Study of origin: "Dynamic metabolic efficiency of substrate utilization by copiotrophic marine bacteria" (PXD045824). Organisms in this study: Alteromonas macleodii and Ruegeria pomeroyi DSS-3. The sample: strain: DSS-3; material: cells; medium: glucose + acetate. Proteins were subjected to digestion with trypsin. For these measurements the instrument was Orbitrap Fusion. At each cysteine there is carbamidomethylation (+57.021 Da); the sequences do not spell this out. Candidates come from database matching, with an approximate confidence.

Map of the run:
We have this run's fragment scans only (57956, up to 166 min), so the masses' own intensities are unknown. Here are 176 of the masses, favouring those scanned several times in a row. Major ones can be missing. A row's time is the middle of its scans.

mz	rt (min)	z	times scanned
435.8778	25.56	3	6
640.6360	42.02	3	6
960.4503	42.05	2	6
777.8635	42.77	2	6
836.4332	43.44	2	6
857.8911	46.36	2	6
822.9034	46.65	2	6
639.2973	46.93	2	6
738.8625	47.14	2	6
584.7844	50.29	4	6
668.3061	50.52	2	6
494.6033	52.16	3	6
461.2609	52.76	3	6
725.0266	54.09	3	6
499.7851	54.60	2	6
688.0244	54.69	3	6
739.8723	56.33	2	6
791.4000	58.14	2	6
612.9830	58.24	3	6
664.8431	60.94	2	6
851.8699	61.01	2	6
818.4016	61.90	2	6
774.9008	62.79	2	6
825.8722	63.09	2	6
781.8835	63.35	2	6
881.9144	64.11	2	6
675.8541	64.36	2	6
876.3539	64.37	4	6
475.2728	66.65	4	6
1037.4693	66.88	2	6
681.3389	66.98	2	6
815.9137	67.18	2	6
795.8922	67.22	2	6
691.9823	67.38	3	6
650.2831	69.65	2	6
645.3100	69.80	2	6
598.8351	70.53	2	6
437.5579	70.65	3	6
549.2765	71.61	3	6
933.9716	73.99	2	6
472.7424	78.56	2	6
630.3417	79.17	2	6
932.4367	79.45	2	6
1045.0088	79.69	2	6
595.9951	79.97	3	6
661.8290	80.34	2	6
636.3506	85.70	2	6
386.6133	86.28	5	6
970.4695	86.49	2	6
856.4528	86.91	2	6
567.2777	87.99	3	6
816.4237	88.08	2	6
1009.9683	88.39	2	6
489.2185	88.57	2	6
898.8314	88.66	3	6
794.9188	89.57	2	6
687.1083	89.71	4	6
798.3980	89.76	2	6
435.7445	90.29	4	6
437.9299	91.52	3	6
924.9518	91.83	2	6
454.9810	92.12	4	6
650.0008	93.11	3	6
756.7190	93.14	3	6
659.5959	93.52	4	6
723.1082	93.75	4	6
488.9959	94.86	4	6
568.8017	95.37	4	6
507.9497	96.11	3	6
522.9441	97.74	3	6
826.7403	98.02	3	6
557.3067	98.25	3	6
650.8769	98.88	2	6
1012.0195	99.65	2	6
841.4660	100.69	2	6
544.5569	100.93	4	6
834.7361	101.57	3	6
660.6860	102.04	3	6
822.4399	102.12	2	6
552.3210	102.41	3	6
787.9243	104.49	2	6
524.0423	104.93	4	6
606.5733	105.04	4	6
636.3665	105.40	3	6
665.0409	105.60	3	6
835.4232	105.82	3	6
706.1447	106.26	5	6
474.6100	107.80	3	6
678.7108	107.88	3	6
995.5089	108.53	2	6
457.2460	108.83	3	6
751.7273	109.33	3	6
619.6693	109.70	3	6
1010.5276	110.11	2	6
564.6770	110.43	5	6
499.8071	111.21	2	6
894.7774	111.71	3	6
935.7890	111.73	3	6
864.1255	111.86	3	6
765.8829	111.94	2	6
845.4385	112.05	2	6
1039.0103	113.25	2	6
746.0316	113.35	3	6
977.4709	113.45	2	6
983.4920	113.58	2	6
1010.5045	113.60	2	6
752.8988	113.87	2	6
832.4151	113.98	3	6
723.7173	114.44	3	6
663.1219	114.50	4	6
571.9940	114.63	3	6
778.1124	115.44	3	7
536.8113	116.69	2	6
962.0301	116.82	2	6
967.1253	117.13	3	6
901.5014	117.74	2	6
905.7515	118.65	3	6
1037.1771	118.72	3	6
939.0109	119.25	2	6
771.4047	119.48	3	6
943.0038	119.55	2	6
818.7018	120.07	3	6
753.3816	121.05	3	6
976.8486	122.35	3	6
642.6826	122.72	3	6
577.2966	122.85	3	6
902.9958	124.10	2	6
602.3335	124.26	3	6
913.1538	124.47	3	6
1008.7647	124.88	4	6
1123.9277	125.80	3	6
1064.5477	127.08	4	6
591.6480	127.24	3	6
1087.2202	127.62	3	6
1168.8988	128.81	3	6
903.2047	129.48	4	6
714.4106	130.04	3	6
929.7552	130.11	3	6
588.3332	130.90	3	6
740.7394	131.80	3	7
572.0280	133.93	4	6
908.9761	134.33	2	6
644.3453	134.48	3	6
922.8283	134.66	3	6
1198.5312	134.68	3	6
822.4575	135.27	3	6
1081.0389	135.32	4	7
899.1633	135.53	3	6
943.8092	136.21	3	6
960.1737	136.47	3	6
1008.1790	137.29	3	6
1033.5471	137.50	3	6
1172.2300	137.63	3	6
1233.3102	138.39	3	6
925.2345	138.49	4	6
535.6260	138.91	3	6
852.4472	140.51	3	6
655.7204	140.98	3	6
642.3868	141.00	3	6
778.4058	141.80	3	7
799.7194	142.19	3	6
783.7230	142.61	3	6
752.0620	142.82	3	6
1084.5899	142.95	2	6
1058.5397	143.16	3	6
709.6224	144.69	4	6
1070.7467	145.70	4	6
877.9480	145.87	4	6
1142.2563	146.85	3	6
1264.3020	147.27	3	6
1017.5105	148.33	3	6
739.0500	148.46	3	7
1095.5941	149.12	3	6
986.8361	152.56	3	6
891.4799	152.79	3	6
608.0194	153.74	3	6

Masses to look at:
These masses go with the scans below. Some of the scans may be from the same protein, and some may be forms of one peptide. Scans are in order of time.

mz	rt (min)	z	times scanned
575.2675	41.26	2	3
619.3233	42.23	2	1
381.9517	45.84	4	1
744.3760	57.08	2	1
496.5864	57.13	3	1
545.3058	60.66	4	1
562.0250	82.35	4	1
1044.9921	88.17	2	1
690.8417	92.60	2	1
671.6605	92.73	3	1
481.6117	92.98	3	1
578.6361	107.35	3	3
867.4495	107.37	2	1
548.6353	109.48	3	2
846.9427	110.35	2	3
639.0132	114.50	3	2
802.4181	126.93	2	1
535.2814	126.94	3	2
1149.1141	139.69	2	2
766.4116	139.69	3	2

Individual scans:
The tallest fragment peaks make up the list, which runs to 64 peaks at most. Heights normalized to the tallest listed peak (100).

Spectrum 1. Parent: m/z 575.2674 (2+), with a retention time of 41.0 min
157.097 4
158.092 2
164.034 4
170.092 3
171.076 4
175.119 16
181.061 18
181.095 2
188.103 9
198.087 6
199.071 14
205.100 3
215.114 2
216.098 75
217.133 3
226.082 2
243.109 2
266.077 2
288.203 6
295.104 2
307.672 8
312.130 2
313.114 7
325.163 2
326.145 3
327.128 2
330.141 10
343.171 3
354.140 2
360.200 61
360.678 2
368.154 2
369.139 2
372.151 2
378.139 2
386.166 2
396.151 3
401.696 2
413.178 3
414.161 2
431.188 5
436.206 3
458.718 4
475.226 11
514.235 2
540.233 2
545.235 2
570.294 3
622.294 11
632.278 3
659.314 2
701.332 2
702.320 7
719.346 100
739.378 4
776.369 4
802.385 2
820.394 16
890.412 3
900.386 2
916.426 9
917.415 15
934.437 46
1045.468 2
Peak assignments: 175.12: y1 | 360.20: y3 | 475.23: y4 | 622.29: y5 | 719.35: y6 | 820.39: y7 | 934.44: y8 | 216.10: b2 | 330.14: b3 | 431.19: b4 | 158.09: y1-NH3 | 343.17: y3-NH3 | 701.33: y6-H2O | 702.32: y6-NH3 | 802.39: y7-H2O | 401.70: y7-H2O++ | 916.43: y8-H2O | 917.42: y8-NH3 | 458.72: y8-H2O++ | 1045.47: y9-NH3 | 198.09: b2-H2O | 199.07: b2-NH3 | 312.13: b3-H2O | 313.11: b3-NH3 | 413.18: b4-H2O | 414.16: b4-NH3 | 188.10: a2 | 215.11: internal-QN-CO | 243.11: internal-QN | 545.24: internal-PFDGQ
Peptide call: SQNTPFDGQR, 0.99
Source protein: Dihydroorotase, multifunctional complex type (SPO0284, Q5LX78)

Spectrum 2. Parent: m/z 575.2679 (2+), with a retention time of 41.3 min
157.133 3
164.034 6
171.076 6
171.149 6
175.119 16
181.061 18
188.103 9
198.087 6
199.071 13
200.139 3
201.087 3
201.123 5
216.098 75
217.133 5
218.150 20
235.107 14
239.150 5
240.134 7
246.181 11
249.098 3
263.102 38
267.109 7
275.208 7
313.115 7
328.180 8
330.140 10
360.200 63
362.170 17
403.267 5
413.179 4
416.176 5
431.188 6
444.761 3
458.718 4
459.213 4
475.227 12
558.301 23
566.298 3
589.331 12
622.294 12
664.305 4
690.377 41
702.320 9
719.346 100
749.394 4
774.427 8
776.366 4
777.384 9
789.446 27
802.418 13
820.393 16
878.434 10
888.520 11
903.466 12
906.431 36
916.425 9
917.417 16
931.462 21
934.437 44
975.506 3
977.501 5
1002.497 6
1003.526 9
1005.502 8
The same precursor as scan 1 and at about the same time. Shared peaks include scan 1's b4, y1, y3, y4, y5, y6, y7 and y8.
Peak assignments: 175.12: y1 | 360.20: y3 | 475.23: y4 | 622.29: y5 | 719.35: y6 | 820.39: y7 | 934.44: y8 | 216.10: b2 | 330.14: b3 | 431.19: b4 | 702.32: y6-NH3 | 916.43: y8-H2O | 917.42: y8-NH3 | 458.72: y8-H2O++ | 459.21: y8-NH3++ | 198.09: b2-H2O | 199.07: b2-NH3 | 313.12: b3-NH3 | 413.18: b4-H2O | 188.10: a2
Peptide call: SQNTPFDGQR, 0.99
Source protein: Dihydroorotase, multifunctional complex type (SPO0284, Q5LX78)
Likely co-fragmented peptide: FDVVTGEQKK, charge 2, m/z 575.81; its peaks: 263.10: b2 | 275.21: y2 | 362.17: b3 | 403.27: y3 | 589.33: y5 | 690.38: y6 | 789.45: y7 | 888.52: y8

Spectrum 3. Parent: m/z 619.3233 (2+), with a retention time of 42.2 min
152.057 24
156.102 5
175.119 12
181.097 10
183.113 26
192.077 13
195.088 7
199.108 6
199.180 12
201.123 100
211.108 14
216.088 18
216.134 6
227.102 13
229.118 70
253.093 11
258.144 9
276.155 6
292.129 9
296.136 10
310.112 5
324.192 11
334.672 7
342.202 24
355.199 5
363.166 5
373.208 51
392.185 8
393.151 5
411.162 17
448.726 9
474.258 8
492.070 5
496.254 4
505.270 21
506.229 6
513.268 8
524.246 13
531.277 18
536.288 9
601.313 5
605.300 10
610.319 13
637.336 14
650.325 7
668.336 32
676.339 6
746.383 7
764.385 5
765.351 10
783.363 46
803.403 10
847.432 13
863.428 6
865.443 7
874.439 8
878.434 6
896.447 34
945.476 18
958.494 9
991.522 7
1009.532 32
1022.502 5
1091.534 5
Peak assignments: 276.16: y2 | 373.21: y3 | 474.26: y4 | 531.28: y5 | 668.34: y6 | 334.67: y6++ | 783.36: y7 | 392.19: y7++ | 896.45: y8 | 448.73: y8++ | 1009.53: y9 | 505.27: y9++ | 229.12: b2 | 342.20: b3 | 865.44: b8 | 1091.53: b10 | 258.14: y2-H2O | 355.20: y3-H2O | 513.27: y5-H2O | 650.33: y6-H2O | 765.35: y7-H2O | 878.43: y8-H2O | 991.52: y9-H2O | 211.11: b2-H2O | 324.19: b3-H2O | 746.38: b7-H2O | 847.43: b8-H2O | 201.12: a2 | 610.32: p-H2O++ | 181.10: internal-TP-H2O | 195.09: internal-HG | 199.11: internal-TP | 227.10: internal-PE | 253.09: internal-DH | 296.14: internal-HGT | 310.11: internal-DHG | 411.16: internal-DHGT
Peptide call: EVLIDHGTPEK, 0.99
Source protein: Dual-specificity RNA methyltransferase RlmN (rlmN, Q5LN66)

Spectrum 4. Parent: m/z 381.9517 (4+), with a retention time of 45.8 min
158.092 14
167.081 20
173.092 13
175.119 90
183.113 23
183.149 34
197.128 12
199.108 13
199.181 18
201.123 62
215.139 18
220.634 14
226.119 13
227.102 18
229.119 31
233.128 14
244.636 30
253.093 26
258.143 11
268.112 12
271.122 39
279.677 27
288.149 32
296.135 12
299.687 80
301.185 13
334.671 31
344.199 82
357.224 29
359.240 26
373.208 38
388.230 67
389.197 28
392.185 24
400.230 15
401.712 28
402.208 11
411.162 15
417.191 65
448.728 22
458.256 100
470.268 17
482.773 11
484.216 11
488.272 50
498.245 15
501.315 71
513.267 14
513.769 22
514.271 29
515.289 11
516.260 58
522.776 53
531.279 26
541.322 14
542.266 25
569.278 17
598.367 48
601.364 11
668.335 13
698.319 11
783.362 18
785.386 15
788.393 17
Compared with scan 3, this peptide measures about 287.15 Da heavier. The peaks in common include that scan's y3, y5, y6, y6++, y7, y7++ and y8++. Moved by the same mass: scan 3's b2 to 516.26 (b4 here).
Peak assignments: 373.21: y3 | 531.28: y5 | 668.34: y6 | 334.67: y6++ | 783.36: y7 | 392.19: y7++ | 448.73: y8++ | 288.15: b2 | 417.19: b3 | 516.26: b4 | 258.14: y2-H2O | 229.12: y4-NH3++ | 513.27: y5-H2O | 271.12: b2-NH3 | 498.25: b4-H2O | 389.20: a3 | 296.14: internal-HGT | 411.16: internal-DHGT
Peptide call: MREVLIDHGTPEK, 0.99
Source protein: Dual-specificity RNA methyltransferase RlmN (rlmN, Q5LN66)

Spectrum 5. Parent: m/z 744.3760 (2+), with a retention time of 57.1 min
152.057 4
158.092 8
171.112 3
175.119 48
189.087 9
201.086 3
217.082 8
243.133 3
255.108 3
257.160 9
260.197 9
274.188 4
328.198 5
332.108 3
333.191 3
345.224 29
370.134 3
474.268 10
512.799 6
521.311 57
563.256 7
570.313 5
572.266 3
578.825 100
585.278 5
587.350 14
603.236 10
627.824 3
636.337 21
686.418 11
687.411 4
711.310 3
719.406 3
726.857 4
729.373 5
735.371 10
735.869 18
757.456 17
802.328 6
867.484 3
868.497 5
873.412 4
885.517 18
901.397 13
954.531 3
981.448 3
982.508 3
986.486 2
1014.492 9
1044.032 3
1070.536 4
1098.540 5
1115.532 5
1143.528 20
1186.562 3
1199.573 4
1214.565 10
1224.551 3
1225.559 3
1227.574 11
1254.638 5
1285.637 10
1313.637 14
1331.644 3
Peak assignments: 175.12: y1 | 274.19: y2 | 345.22: y3 | 474.27: y4 | 587.35: y5 | 686.42: y6 | 757.46: y7 | 885.52: y8 | 521.31: y9++ | 578.83: y10++ | 636.34: y11++ | 217.08: b2 | 332.11: b3 | 603.24: b5 | 802.33: b7 | 901.40: b8 | 1014.49: b9 | 1143.53: b10 | 572.27: b10++ | 1214.57: b11 | 1313.64: b12 | 158.09: y1-NH3 | 257.16: y2-NH3 | 328.20: y3-NH3 | 512.80: y9-NH3++ | 570.31: y10-NH3++ | 1254.64: y11-NH3 | 627.82: y11-NH3++ | 563.26: b10-H2O++ | 189.09: a2 | 986.49: a9 | 1115.53: a10 | 1186.56: a11 | 1285.64: a12 | 735.37: p-H2O++ | 735.87: p-NH3++ | 171.11: internal-AV | 201.09: internal-EA | 243.13: internal-IE
Peptide call: SEDDRQAVIEAVR, 0.99
Source protein: Dihydroorotase, multifunctional complex type (SPO0284, Q5LX78)

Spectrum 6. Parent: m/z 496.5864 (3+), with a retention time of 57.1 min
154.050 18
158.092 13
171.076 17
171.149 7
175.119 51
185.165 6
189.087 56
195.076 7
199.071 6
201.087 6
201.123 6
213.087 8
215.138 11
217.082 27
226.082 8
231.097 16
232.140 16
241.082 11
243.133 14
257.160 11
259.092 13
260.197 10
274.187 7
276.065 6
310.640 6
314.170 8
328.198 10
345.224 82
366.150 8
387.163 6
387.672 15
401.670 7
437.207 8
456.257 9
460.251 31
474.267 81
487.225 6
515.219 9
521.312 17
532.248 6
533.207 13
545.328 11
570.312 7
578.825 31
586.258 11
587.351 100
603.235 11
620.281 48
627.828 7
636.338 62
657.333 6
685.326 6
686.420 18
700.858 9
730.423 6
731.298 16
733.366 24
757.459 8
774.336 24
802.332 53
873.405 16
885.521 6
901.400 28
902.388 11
Same neutral mass as scan 5, at another charge and at about the same time. Shared peaks include scan 5's y4, y5, y6, y7, y8, y9++, y10++ and y11++.
Peak assignments: 175.12: y1 | 274.19: y2 | 345.22: y3 | 474.27: y4 | 587.35: y5 | 686.42: y6 | 757.46: y7 | 885.52: y8 | 521.31: y9++ | 578.83: y10++ | 636.34: y11++ | 700.86: y12++ | 217.08: b2 | 603.24: b5 | 731.30: b6 | 366.15: b6++ | 802.33: b7 | 401.67: b7++ | 901.40: b8 | 158.09: y1-NH3 | 257.16: y2-NH3 | 328.20: y3-NH3 | 456.26: y4-H2O | 570.31: y10-NH3++ | 627.83: y11-NH3++ | 199.07: b2-H2O | 189.09: a2 | 774.34: a7 | 873.41: a8 | 201.09: internal-EA | 215.14: internal-IE-CO | 243.13: internal-IE | 314.17: internal-IEA | 387.16: internal-DDR | 515.22: internal-DDRQ
Peptide call: SEDDRQAVIEAVR, 0.99
Source protein: Dihydroorotase, multifunctional complex type (SPO0284, Q5LX78)

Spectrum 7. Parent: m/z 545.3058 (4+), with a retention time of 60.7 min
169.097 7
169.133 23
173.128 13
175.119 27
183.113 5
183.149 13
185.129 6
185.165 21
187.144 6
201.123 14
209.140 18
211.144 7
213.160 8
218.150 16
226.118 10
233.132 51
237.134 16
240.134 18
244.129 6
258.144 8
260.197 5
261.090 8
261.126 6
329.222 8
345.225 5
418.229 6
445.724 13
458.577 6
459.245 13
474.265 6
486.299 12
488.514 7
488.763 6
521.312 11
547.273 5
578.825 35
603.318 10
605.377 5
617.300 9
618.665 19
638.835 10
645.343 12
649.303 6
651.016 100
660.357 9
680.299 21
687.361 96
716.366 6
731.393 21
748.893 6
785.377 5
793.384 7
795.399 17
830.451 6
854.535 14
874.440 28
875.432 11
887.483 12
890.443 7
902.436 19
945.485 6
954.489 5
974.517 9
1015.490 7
Relative to scan 5, this peptide measures about 690.46 Da heavier. Shared peaks include that scan's y1, y3, y4, y9++ and y10++.
Peak assignments: 175.12: y1 | 345.23: y3 | 474.27: y4 | 521.31: y9++ | 578.83: y10++ | 618.67: y16+++ | 651.02: y17+++ | 488.51: y17++++ | 211.14: b2-NH3 | 638.84: b11-NH3++ | 488.76: y17++++ iso1
Peptide call: VKPPLRSEDDRQAVIEAVR, 0.90
Source protein: Dihydroorotase, multifunctional complex type (SPO0284, Q5LX78)

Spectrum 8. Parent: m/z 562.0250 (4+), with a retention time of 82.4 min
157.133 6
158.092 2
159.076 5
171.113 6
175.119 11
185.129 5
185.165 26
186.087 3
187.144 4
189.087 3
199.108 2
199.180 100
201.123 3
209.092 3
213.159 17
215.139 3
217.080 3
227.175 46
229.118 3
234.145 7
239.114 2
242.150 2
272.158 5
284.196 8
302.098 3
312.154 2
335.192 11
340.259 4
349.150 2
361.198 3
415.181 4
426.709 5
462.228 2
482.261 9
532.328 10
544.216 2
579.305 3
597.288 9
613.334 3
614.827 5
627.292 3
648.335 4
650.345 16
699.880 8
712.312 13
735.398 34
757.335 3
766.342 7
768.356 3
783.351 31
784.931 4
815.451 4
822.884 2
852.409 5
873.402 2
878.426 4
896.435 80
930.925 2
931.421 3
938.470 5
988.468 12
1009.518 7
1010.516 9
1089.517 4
Peak assignments: 175.12: y1 | 648.34: y5 | 988.47: y8 | 1089.52: y9 | 766.34: y13++ | 822.88: y14++ | 873.40: y15++ | 930.93: y16++ | 159.08: b2 | 272.16: b3 | 158.09: y1-NH3 | 757.34: y13-H2O++ | 482.26: b5-H2O | 931.42: y16++ iso1
Peptide call: TGLIDTISSMHTPQDEESKR, 0.90
Source protein: Dihydroorotase, multifunctional complex type (SPO0284, Q5LX78)

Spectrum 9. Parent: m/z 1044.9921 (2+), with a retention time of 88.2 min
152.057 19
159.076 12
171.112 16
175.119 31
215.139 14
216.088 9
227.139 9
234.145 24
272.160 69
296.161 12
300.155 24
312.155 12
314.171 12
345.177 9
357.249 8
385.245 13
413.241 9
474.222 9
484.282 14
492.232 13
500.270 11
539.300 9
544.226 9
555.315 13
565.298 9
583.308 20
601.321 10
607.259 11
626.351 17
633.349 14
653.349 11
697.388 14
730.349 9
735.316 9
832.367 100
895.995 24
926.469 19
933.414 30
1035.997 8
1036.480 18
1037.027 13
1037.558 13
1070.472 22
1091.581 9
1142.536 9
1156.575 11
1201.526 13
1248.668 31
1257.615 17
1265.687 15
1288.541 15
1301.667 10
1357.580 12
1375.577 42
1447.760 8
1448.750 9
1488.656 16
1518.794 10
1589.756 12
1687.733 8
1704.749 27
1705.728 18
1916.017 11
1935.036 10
Compared with scan 8, the neutral mass is about 156.10 Da lighter. Recurring here: scan 8's b2 and b3. Moved by the same mass: that scan's y5 to 492.23 (y4 here), y8 to 832.37 (y7 here), y9 to 933.41 (y8 here).
Peak assignments: 234.15: y2 | 492.23: y4 | 607.26: y5 | 735.32: y6 | 832.37: y7 | 933.41: y8 | 1070.47: y9 | 1201.53: y10 | 1288.54: y11 | 1375.58: y12 | 1488.66: y13 | 1704.75: y15 | 159.08: b2 | 272.16: b3 | 385.25: b4 | 500.27: b5 | 601.32: b6 | 1156.58: b11 | 1257.62: b12 | 345.18: y3-H2O | 474.22: y4-H2O | 1357.58: y12-H2O | 1687.73: y15-NH3 | 583.31: b6-H2O | 357.25: a4 | 1036.00: p-H2O++ | 1036.48: p-NH3++ | 215.14: internal-TI
Peptide call: TGLIDTISSMHTPQDEESK, 0.99
Source protein: Dihydroorotase, multifunctional complex type (SPO0284, Q5LX78)
Likely co-fragmented peptide: AVEIAAAAQPAWAAVNPQRR, charge 2, m/z 1045.57; its peaks: 171.11: b2 | 175.12: y1 | 300.16: b3 | 413.24: b4 | 555.32: b6 | 626.35: b7 | 697.39: b8 | 1265.69: y11 | 1916.02: b19

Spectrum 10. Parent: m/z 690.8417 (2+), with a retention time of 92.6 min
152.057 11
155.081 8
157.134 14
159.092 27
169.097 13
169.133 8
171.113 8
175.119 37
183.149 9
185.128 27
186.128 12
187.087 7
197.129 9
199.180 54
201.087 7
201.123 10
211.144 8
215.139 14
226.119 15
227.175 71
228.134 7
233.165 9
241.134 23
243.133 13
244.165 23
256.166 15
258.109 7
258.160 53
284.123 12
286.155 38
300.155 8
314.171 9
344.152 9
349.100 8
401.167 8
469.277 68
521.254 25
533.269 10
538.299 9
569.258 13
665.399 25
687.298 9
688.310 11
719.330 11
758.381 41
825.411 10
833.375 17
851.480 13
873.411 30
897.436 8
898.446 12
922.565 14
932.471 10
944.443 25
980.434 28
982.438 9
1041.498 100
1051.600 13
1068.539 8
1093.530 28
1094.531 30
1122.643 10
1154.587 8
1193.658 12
Peak assignments: 244.17: y2 | 469.28: y5 | 665.40: y7 | 851.48: y8 | 401.17: b4 | 159.09: imm(W)
Peptide call: DDLGEWPVPGAPK, 0.90
Source protein: Dual-specificity RNA methyltransferase RlmN (rlmN, Q5LN66)
Likely co-fragmented peptide: LLIPADGYYVTR, charge 2, m/z 690.88; its peaks: 175.12: y1 | 227.18: b2 | 538.30: y4 | 758.38: y6 | 873.41: y7 | 944.44: y8 | 1041.50: y9 | 1154.59: y10

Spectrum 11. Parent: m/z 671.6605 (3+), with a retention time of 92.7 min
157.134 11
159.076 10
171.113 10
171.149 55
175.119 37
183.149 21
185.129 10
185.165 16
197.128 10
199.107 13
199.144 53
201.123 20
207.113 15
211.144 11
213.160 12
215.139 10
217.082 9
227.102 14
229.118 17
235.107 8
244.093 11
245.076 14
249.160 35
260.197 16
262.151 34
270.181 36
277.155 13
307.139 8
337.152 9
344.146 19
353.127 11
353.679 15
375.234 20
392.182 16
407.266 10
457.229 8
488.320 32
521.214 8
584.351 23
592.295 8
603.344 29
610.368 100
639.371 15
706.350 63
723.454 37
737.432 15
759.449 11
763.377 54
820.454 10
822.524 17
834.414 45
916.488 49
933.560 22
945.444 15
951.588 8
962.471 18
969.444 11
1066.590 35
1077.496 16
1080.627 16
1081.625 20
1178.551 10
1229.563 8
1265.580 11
Peak assignments: -
Peptide call: unidentified

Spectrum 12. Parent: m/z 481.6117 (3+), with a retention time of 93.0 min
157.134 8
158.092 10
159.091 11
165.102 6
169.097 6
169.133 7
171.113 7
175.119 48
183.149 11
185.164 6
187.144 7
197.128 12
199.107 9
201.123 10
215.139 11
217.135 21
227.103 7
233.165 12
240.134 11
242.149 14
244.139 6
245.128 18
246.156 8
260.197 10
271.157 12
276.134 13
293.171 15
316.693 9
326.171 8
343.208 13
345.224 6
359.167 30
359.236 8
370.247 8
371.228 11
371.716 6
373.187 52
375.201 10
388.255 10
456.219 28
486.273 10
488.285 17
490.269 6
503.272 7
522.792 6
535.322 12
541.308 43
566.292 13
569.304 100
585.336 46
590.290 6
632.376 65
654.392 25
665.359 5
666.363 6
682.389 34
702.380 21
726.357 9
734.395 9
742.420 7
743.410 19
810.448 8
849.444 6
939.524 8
Peak assignments: 175.12: y1 | 246.16: y2 | 359.24: y3 | 488.29: y4 | 585.34: y5 | 293.17: y5++ | 215.14: b2 | 158.09: y1-NH3 | 197.13: b2-H2O | 187.14: a2
Peptide call: ITLSTSGVVPEIAR, 0.98
Source protein: Dual-specificity RNA methyltransferase RlmN (rlmN, Q5LN66)
Likely co-fragmented peptide: SRDPLLQPFQLK, charge 3, m/z 481.28; its peaks: 244.14: b2 | 260.20: y2 | 359.17: b3 | 388.26: y3 | 456.22: b4 | 535.32: y4 | 569.30: b5 | 632.38: y5 | 682.39: b6 | 810.45: b7

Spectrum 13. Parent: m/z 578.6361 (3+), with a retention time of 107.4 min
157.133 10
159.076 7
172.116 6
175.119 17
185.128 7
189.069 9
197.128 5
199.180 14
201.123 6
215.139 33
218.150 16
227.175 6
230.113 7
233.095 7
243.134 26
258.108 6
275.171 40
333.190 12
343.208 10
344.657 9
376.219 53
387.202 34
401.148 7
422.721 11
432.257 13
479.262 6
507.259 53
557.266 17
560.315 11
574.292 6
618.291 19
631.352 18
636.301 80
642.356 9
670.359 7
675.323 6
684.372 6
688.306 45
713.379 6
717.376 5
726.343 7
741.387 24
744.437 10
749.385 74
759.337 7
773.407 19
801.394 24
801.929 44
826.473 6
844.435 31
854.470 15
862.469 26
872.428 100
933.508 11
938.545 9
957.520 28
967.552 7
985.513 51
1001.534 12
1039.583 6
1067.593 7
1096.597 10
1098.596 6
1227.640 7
Peak assignments: 218.15: y2 | 275.17: y3 | 376.22: y4 | 507.26: y5 | 636.30: y6 | 749.39: y7 | 862.47: y8 | 933.51: y9 | 801.93: y15++ | 189.07: b2 | 688.31: b6 | 344.66: b6++ | 801.39: b7 | 872.43: b8 | 985.51: b9 | 1098.60: b10 | 1227.64: b11 | 201.12: y2-NH3 | 618.29: y6-H2O | 844.44: a8 | 957.52: a9 | 157.13: internal-IA-CO | 159.08: internal-TG | 185.13: internal-IA | 199.18: internal-LL-CO | 227.18: internal-LL | 230.11: internal-TGA | 233.10: internal-MT
Peptide call: MGLDRDIALLEMTGAK, 0.99
Source protein: Dihydroorotase, multifunctional complex type (SPO0284, Q5LX78)
Likely co-fragmented peptide: LEQLNRLEALKQELAQVSAR, charge 4, m/z 578.08; its peaks: 175.12: y1 | 243.13: b2 | 333.19: y3 | 432.26: y4 | 560.32: y5 | 631.35: y6 | 744.44: y7 | 1001.53: y9

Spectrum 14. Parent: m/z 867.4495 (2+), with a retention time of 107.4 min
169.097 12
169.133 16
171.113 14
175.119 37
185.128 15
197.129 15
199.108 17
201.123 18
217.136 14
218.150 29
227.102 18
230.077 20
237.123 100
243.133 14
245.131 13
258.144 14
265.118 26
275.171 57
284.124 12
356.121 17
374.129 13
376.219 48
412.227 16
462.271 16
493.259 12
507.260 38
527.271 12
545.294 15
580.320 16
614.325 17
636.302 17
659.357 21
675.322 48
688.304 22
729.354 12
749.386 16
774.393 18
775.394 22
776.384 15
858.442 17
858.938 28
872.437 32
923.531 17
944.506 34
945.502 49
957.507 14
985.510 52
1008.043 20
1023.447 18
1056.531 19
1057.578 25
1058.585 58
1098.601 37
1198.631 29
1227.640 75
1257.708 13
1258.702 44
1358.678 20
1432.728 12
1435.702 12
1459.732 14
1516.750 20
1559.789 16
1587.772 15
The same neutral mass as scan 13, in a different charge state and at about the same time. The peaks in common include scan 13's b10, b11, y2, y3, y4, y5, y6 and y7.
Peak assignments: 218.15: y2 | 275.17: y3 | 376.22: y4 | 507.26: y5 | 636.30: y6 | 749.39: y7 | 659.36: y12++ | 1432.73: y13 | 688.30: b6 | 872.44: b8 | 985.51: b9 | 493.26: b9++ | 1098.60: b10 | 1227.64: b11 | 614.33: b11++ | 1358.68: b12 | 1459.73: b13 | 1516.75: b14 | 1587.77: b15 | 201.12: y2-NH3 | 258.14: y3-NH3 | 1559.79: a15 | 858.44: p-H2O++ | 858.94: p-NH3++ | 171.11: internal-GL | 185.13: internal-IA | 243.13: internal-LE
Peptide call: MGLDRDIALLEMTGAK, 0.99
Source protein: Dihydroorotase, multifunctional complex type (SPO0284, Q5LX78)

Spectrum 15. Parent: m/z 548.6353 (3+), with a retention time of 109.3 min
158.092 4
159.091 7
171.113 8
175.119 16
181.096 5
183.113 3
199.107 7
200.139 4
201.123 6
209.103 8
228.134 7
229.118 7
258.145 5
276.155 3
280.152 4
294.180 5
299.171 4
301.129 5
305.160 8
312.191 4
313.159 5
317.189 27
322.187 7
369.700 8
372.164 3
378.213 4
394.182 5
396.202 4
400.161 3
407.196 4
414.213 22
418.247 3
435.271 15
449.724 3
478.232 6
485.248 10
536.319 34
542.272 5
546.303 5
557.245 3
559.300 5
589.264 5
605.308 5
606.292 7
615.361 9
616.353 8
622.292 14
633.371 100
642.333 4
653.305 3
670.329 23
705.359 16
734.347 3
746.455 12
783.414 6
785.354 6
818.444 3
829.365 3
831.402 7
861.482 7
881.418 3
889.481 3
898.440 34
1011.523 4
Peak assignments: 175.12: y1 | 322.19: y2 | 435.27: y3 | 536.32: y4 | 633.37: y5 | 317.19: y5++ | 746.46: y6 | 861.48: y7 | 414.21: b3 | 485.25: b4 | 542.27: b5 | 670.33: b6 | 783.41: b7 | 898.44: b8 | 449.72: b8++ | 1011.52: b9 | 158.09: y1-NH3 | 305.16: y2-NH3 | 418.25: y3-NH3 | 615.36: y5-H2O | 396.20: b3-H2O | 653.31: b6-NH3 | 881.42: b8-NH3 | 642.33: a6 | 171.11: internal-PT-CO | 181.10: internal-PT-H2O | 199.11: internal-PT | 201.12: internal-LD-CO | 209.10: internal-HA | 229.12: internal-LD | 294.18: internal-LPT-H2O | 299.17: internal-GQL | 301.13: internal-YH | 312.19: internal-LPT | 372.16: internal-YHA | 394.18: internal-HAGQ
Peptide call: LYHAGQLDLPTLFR, 0.99
Source protein: Dihydroorotase, multifunctional complex type (SPO0284, Q5LX78)
Likely co-fragmented peptide: ADVQGSAEAIVQAMEK, charge 3, m/z 549.61; its peaks: 276.16: y2 | 407.20: y3 | 478.23: y4 | 606.29: y5 | 705.36: y6 | 818.44: y7 | 829.37: b9 | 889.48: y8

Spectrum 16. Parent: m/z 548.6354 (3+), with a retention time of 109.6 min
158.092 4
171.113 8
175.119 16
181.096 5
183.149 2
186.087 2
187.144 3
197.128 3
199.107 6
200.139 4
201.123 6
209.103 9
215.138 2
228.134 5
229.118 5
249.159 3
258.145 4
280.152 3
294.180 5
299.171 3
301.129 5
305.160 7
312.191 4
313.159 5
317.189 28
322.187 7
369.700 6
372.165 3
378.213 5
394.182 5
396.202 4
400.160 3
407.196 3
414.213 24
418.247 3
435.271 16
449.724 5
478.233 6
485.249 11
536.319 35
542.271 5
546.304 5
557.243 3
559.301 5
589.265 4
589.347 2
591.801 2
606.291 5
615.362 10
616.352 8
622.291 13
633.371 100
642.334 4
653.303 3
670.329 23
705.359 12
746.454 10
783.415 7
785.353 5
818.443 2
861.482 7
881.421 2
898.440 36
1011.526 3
Same precursor as scan 15 and at about the same time. The peaks in common include scan 15's y1, y2, y3, y4, y5, y5++, y6 and y7.
Peak assignments: 175.12: y1 | 322.19: y2 | 435.27: y3 | 536.32: y4 | 633.37: y5 | 317.19: y5++ | 746.45: y6 | 861.48: y7 | 414.21: b3 | 485.25: b4 | 542.27: b5 | 670.33: b6 | 783.42: b7 | 898.44: b8 | 449.72: b8++ | 1011.53: b9 | 158.09: y1-NH3 | 305.16: y2-NH3 | 418.25: y3-NH3 | 615.36: y5-H2O | 396.20: b3-H2O | 653.30: b6-NH3 | 881.42: b8-NH3 | 249.16: a2 | 642.33: a6 | 171.11: internal-PT-CO | 181.10: internal-PT-H2O | 186.09: internal-GQ | 187.14: internal-TL-CO | 197.13: internal-TL-H2O | 199.11: internal-PT | 201.12: internal-LD-CO | 209.10: internal-HA | 215.14: internal-TL | 229.12: internal-LD | 294.18: internal-LPT-H2O | 299.17: internal-GQL | 301.13: internal-YH | 312.19: internal-LPT | 372.17: internal-YHA | 394.18: internal-HAGQ
Peptide call: LYHAGQLDLPTLFR, 0.99
Source protein: Dihydroorotase, multifunctional complex type (SPO0284, Q5LX78)
Likely co-fragmented peptide: ADVQGSAEAIVQAMEK, charge 3, m/z 549.61; its peaks: 407.20: y3 | 478.23: y4 | 606.29: y5 | 705.36: y6 | 818.44: y7

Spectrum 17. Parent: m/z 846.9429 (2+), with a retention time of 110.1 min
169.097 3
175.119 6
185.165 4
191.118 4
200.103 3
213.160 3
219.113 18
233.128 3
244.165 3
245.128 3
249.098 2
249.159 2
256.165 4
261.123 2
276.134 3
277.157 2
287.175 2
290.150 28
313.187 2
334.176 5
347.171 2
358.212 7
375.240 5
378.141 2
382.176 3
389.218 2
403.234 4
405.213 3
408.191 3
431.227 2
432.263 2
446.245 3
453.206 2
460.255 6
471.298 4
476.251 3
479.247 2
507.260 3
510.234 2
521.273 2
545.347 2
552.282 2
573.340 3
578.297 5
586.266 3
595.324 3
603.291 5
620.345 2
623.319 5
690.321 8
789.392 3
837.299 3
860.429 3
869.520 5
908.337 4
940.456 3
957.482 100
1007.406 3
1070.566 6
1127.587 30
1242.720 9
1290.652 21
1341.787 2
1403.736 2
Peak assignments: 175.12: y1 | 603.29: y5 | 690.32: y6 | 789.39: y7 | 860.43: y8 | 957.48: y9 | 479.25: y9++ | 1070.57: y10 | 1127.59: y11 | 1290.65: y12 | 1403.74: y13 | 219.11: b2 | 290.15: b3 | 403.23: b4 | 623.32: b6 | 586.27: y5-NH3 | 940.46: y9-NH3 | 191.12: a2 | 375.24: a4 | 595.32: a6 | 169.10: internal-PA | 249.16: internal-LY-CO | 256.17: internal-AAL | 277.16: internal-LY | 334.18: internal-LYG | 405.21: internal-ALYG | 431.23: internal-YGLP
Peptide call: FAALYGLPAVSPMAER, 0.99
Source protein: Dihydroorotase, multifunctional complex type (SPO0284, Q5LX78)

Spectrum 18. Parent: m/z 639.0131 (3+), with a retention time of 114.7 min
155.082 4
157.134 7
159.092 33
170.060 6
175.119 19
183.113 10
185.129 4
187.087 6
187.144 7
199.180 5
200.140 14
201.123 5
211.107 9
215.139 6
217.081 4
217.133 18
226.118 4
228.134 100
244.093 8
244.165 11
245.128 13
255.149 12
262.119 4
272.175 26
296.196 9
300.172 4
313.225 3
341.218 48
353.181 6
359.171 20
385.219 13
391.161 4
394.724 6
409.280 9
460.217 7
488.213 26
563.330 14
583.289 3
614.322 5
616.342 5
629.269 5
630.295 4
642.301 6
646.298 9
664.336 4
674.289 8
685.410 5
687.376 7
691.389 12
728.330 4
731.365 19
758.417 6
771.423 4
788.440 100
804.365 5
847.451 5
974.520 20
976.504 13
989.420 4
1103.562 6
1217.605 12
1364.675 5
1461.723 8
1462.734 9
Peak assignments: 175.12: y1 | 563.33: y4 | 691.39: y6 | 788.44: y7 | 394.72: y7++ | 974.52: y8 | 1103.56: y9 | 1217.61: y10 | 1364.68: y11 | 1461.72: y12 | 731.37: y12++ | 228.13: b2 | 341.22: b3 | 211.11: b2-NH3 | 200.14: a2 | 313.23: a3 | 155.08: internal-PG | 217.13: internal-PF-CO | 226.12: internal-PGA | 244.09: internal-NE | 245.13: internal-PF | 262.12: internal-FN | 359.17: internal-PFN | 391.16: internal-FNE | 488.21: internal-PFNE | 674.29: internal-PFNEW | 159.09: imm(W) | 1462.73: y12 iso1
Peptide call: INLIPFNEWPGAPYKR, 0.99
Source protein: Dual-specificity RNA methyltransferase RlmN (rlmN, Q5LN66)

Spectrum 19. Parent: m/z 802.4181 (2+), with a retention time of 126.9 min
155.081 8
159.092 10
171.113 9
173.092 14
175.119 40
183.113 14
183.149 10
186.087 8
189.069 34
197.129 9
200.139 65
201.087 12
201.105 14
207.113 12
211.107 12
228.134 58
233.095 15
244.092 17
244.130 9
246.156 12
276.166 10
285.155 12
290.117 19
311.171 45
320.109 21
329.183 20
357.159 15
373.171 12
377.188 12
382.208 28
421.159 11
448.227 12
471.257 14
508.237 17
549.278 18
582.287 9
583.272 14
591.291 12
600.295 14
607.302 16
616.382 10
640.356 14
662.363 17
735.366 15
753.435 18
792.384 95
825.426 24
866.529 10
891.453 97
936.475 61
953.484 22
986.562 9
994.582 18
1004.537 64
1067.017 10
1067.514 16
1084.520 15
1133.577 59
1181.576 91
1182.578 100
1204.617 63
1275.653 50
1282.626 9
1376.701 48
Peak assignments: 175.12: y1 | 246.16: y2 | 508.24: y4 | 607.30: y5 | 735.37: y6 | 792.38: y7 | 891.45: y8 | 1004.54: y9 | 1133.58: y10 | 1204.62: y11 | 1275.65: y12 | 1376.70: y13 | 228.13: b2 | 329.18: b3 | 471.26: b5 | 600.30: b6 | 211.11: b2-NH3 | 311.17: b3-H2O | 382.21: b4-H2O | 582.29: b6-H2O | 583.27: b6-NH3 | 200.14: a2 | 155.08: internal-TA-H2O | 173.09: internal-TA | 186.09: internal-GQ | 201.09: internal-AE | 244.13: internal-TAA | 285.16: internal-VGQ | 373.17: internal-TAAE
Peptide call: NLTAAEIVGQVMMAR, 0.99
Source protein: Dual-specificity RNA methyltransferase RlmN (rlmN, Q5LN66)
Likely co-fragmented peptide: MGMTPMQYLTSWR, charge 2, m/z 801.37; its peaks: 189.07: b2 | 320.11: b3 | 421.16: b4 | 448.23: y3 | 549.28: y4 | 662.36: y5 | 825.43: y6 | 953.48: y7 | 1084.52: y8 | 1181.58: y9 | 1282.63: y10

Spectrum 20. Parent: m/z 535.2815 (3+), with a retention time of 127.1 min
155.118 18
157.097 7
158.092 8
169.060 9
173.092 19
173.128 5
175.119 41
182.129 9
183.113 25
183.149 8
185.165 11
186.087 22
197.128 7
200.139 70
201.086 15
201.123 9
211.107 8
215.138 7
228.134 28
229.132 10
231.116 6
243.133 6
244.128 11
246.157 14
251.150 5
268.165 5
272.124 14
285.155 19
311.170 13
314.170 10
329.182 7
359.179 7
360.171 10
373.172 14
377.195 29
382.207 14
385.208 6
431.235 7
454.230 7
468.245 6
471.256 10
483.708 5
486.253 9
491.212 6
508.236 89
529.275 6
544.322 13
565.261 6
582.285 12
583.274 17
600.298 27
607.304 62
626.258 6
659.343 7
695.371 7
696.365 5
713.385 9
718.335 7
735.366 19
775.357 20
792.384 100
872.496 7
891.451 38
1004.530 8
Same neutral mass as scan 19, at another charge and at about the same time. Shared peaks include scan 19's y1, y2, y4, y5, y6, y7, y8 and y9.
Peak assignments: 175.12: y1 | 246.16: y2 | 377.20: y3 | 508.24: y4 | 607.30: y5 | 735.37: y6 | 792.38: y7 | 891.45: y8 | 1004.53: y9 | 228.13: b2 | 329.18: b3 | 471.26: b5 | 600.30: b6 | 713.39: b7 | 158.09: y1-NH3 | 229.13: y2-NH3 | 360.17: y3-NH3 | 491.21: y4-NH3 | 718.34: y6-NH3 | 775.36: y7-NH3 | 211.11: b2-NH3 | 311.17: b3-H2O | 382.21: b4-H2O | 454.23: b5-NH3 | 582.29: b6-H2O | 583.27: b6-NH3 | 695.37: b7-H2O | 200.14: a2 | 529.28: p-H2O+++ | 173.09: internal-TA | 186.09: internal-GQ | 197.13: internal-LT-H2O | 201.09: internal-AE | 215.14: internal-LT | 231.12: internal-VM | 243.13: internal-EI | 244.13: internal-TAA | 285.16: internal-VGQ | 314.17: internal-AEI | 373.17: internal-TAAE | 385.21: internal-AAEI
Peptide call: NLTAAEIVGQVMMAR, 0.99
Source protein: Dual-specificity RNA methyltransferase RlmN (rlmN, Q5LN66)
Likely co-fragmented peptide: GVDFEGMLVDLGQAR, charge 3, m/z 536.27; its peaks: 157.10: b2 | 272.12: b3 | 431.24: y4 | 544.32: y5 | 659.34: y6

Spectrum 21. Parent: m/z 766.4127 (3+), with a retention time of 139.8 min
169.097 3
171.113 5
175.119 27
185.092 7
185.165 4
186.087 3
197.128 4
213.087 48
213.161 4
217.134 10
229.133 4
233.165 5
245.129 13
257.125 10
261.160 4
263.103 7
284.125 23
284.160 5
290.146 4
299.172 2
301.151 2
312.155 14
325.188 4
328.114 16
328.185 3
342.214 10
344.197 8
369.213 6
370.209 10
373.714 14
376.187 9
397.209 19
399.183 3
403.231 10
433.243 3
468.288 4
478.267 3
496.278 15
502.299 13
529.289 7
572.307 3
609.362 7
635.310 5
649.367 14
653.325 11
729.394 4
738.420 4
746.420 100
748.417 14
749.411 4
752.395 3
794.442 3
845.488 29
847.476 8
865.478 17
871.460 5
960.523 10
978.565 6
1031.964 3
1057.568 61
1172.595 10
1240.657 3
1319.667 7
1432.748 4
Peak assignments: 175.12: y1 | 290.15: y2 | 403.23: y3 | 502.30: y4 | 649.37: y5 | 325.19: y5++ | 746.42: y6 | 373.71: y6++ | 845.49: y7 | 960.52: y8 | 1057.57: y9 | 529.29: y9++ | 1172.60: y10 | 1319.67: y11 | 1432.75: y12 | 171.11: b2 | 299.17: b4 | 370.21: b5 | 653.33: b8 | 865.48: b10 | 978.57: b11 | 1240.66: b13 | 729.39: y6-NH3 | 871.46: y15-H2O++ | 635.31: b8-H2O | 847.48: b10-H2O | 342.21: a5 | 169.10: internal-AP | 185.09: internal-DP-CO | 185.17: internal-LV-CO | 186.09: internal-GAG | 197.13: internal-VP | 213.09: internal-DP | 213.16: internal-LV | 217.13: internal-PF-CO | 233.17: internal-LF-CO | 245.13: internal-PF | 257.13: internal-GAGA | 261.16: internal-LF | 263.10: internal-FD | 284.13: internal-PAD | 312.16: internal-PDV | 328.11: internal-DPD | 328.19: internal-DLV | 344.20: internal-VPF | 376.19: internal-LFD | 397.21: internal-PADL | 496.28: internal-PADLV | 572.31: internal-PFVLD | 609.36: internal-PADLVL
Peptide call: LGAGAPADLVLFDPDVPFVLDR, 0.99
Source protein: Dihydroorotase, multifunctional complex type (SPO0284, Q5LX78)

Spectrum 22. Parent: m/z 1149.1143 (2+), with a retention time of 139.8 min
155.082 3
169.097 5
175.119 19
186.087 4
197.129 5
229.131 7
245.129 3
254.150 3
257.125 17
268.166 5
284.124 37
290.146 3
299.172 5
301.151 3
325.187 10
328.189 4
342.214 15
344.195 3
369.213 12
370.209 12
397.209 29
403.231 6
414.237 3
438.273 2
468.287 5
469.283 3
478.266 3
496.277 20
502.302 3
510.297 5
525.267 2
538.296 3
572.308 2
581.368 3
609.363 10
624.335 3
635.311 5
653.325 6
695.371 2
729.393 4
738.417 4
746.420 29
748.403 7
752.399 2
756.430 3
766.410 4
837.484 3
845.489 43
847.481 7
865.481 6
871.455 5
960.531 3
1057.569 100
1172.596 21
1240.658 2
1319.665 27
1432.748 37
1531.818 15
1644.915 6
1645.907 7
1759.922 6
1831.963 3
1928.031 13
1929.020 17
Same neutral mass as scan 21, at another charge and at about the same time. The peaks in common include scan 21's y3, y4, y6, y7, y9, y10, y11 and y12.
Peak assignments: 175.12: y1 | 290.15: y2 | 403.23: y3 | 502.30: y4 | 746.42: y6 | 845.49: y7 | 1057.57: y9 | 1172.60: y10 | 1319.67: y11 | 1432.75: y12 | 1531.82: y13 | 1644.92: y14 | 1759.92: y15 | 1928.03: y17 | 299.17: b4 | 370.21: b5 | 538.30: b7 | 653.33: b8 | 766.41: b9 | 865.48: b10 | 1240.66: b13 | 729.39: y6-NH3 | 871.46: y15-H2O++ | 635.31: b8-H2O | 748.40: b9-H2O | 342.21: a5 | 738.42: a9 | 837.48: a10 | 169.10: internal-AP | 186.09: internal-GAG | 197.13: internal-VP | 245.13: internal-PF | 257.13: internal-GAGA | 284.12: internal-PAD | 328.19: internal-DLV | 344.20: internal-VPF | 397.21: internal-PADL | 496.28: internal-PADLV | 572.31: internal-PFVLD | 609.36: internal-PADLVL | 1645.91: y14 iso1 | 1929.02: y17 iso1
Peptide call: LGAGAPADLVLFDPDVPFVLDR, 0.99
Source protein: Dihydroorotase, multifunctional complex type (SPO0284, Q5LX78)

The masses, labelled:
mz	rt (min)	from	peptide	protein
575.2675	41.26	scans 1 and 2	SQNTPFDGQR	Dihydroorotase, multifunctional complex type (Q5LX78)
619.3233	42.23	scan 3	EVLIDHGTPEK	rlmN
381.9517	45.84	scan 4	MREVLIDHGTPEK	rlmN
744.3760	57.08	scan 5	SEDDRQAVIEAVR	Dihydroorotase, multifunctional complex type (Q5LX78)
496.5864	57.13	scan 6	SEDDRQAVIEAVR	Dihydroorotase, multifunctional complex type (Q5LX78)
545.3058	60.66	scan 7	VKPPLRSEDDRQAVIEAVR	Dihydroorotase, multifunctional complex type (Q5LX78)
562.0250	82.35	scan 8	TGLIDTISSMHTPQDEESKR	Dihydroorotase, multifunctional complex type (Q5LX78)
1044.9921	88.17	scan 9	TGLIDTISSMHTPQDEESK	Dihydroorotase, multifunctional complex type (Q5LX78)
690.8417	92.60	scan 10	DDLGEWPVPGAPK	rlmN
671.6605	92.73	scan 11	unassigned	-
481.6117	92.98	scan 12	ITLSTSGVVPEIAR	rlmN
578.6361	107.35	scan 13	MGLDRDIALLEMTGAK	Dihydroorotase, multifunctional complex type (Q5LX78)
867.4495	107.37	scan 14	MGLDRDIALLEMTGAK	Dihydroorotase, multifunctional complex type (Q5LX78)
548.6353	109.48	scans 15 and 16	LYHAGQLDLPTLFR	Dihydroorotase, multifunctional complex type (Q5LX78)
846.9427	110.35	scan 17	FAALYGLPAVSPMAER	Dihydroorotase, multifunctional complex type (Q5LX78)
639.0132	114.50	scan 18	INLIPFNEWPGAPYKR	rlmN
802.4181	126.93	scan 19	NLTAAEIVGQVMMAR	rlmN
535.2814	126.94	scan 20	NLTAAEIVGQVMMAR	rlmN
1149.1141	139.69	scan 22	LGAGAPADLVLFDPDVPFVLDR	Dihydroorotase, multifunctional complex type (Q5LX78)
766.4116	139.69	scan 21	LGAGAPADLVLFDPDVPFVLDR	Dihydroorotase, multifunctional complex type (Q5LX78)

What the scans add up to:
- Scans 1, 2, 5, 6, 7, 8, 9, 13, 14, 15, 16, 17, 21 and 22: 9 peptides of Dihydroorotase, multifunctional complex type (SPO0284, Q5LX78). These scans cover residues 201-232, 282-320, 343-356, 373-394 and 401-410 of its 429 residues.
- Scans 3, 4, 10, 12, 18, 19 and 20: 6 peptides of Dual-specificity RNA methyltransferase RlmN (rlmN, Q5LN66). These scans cover residues 33-45, 152-179, 223-236 and 321-336 of its 393 residues.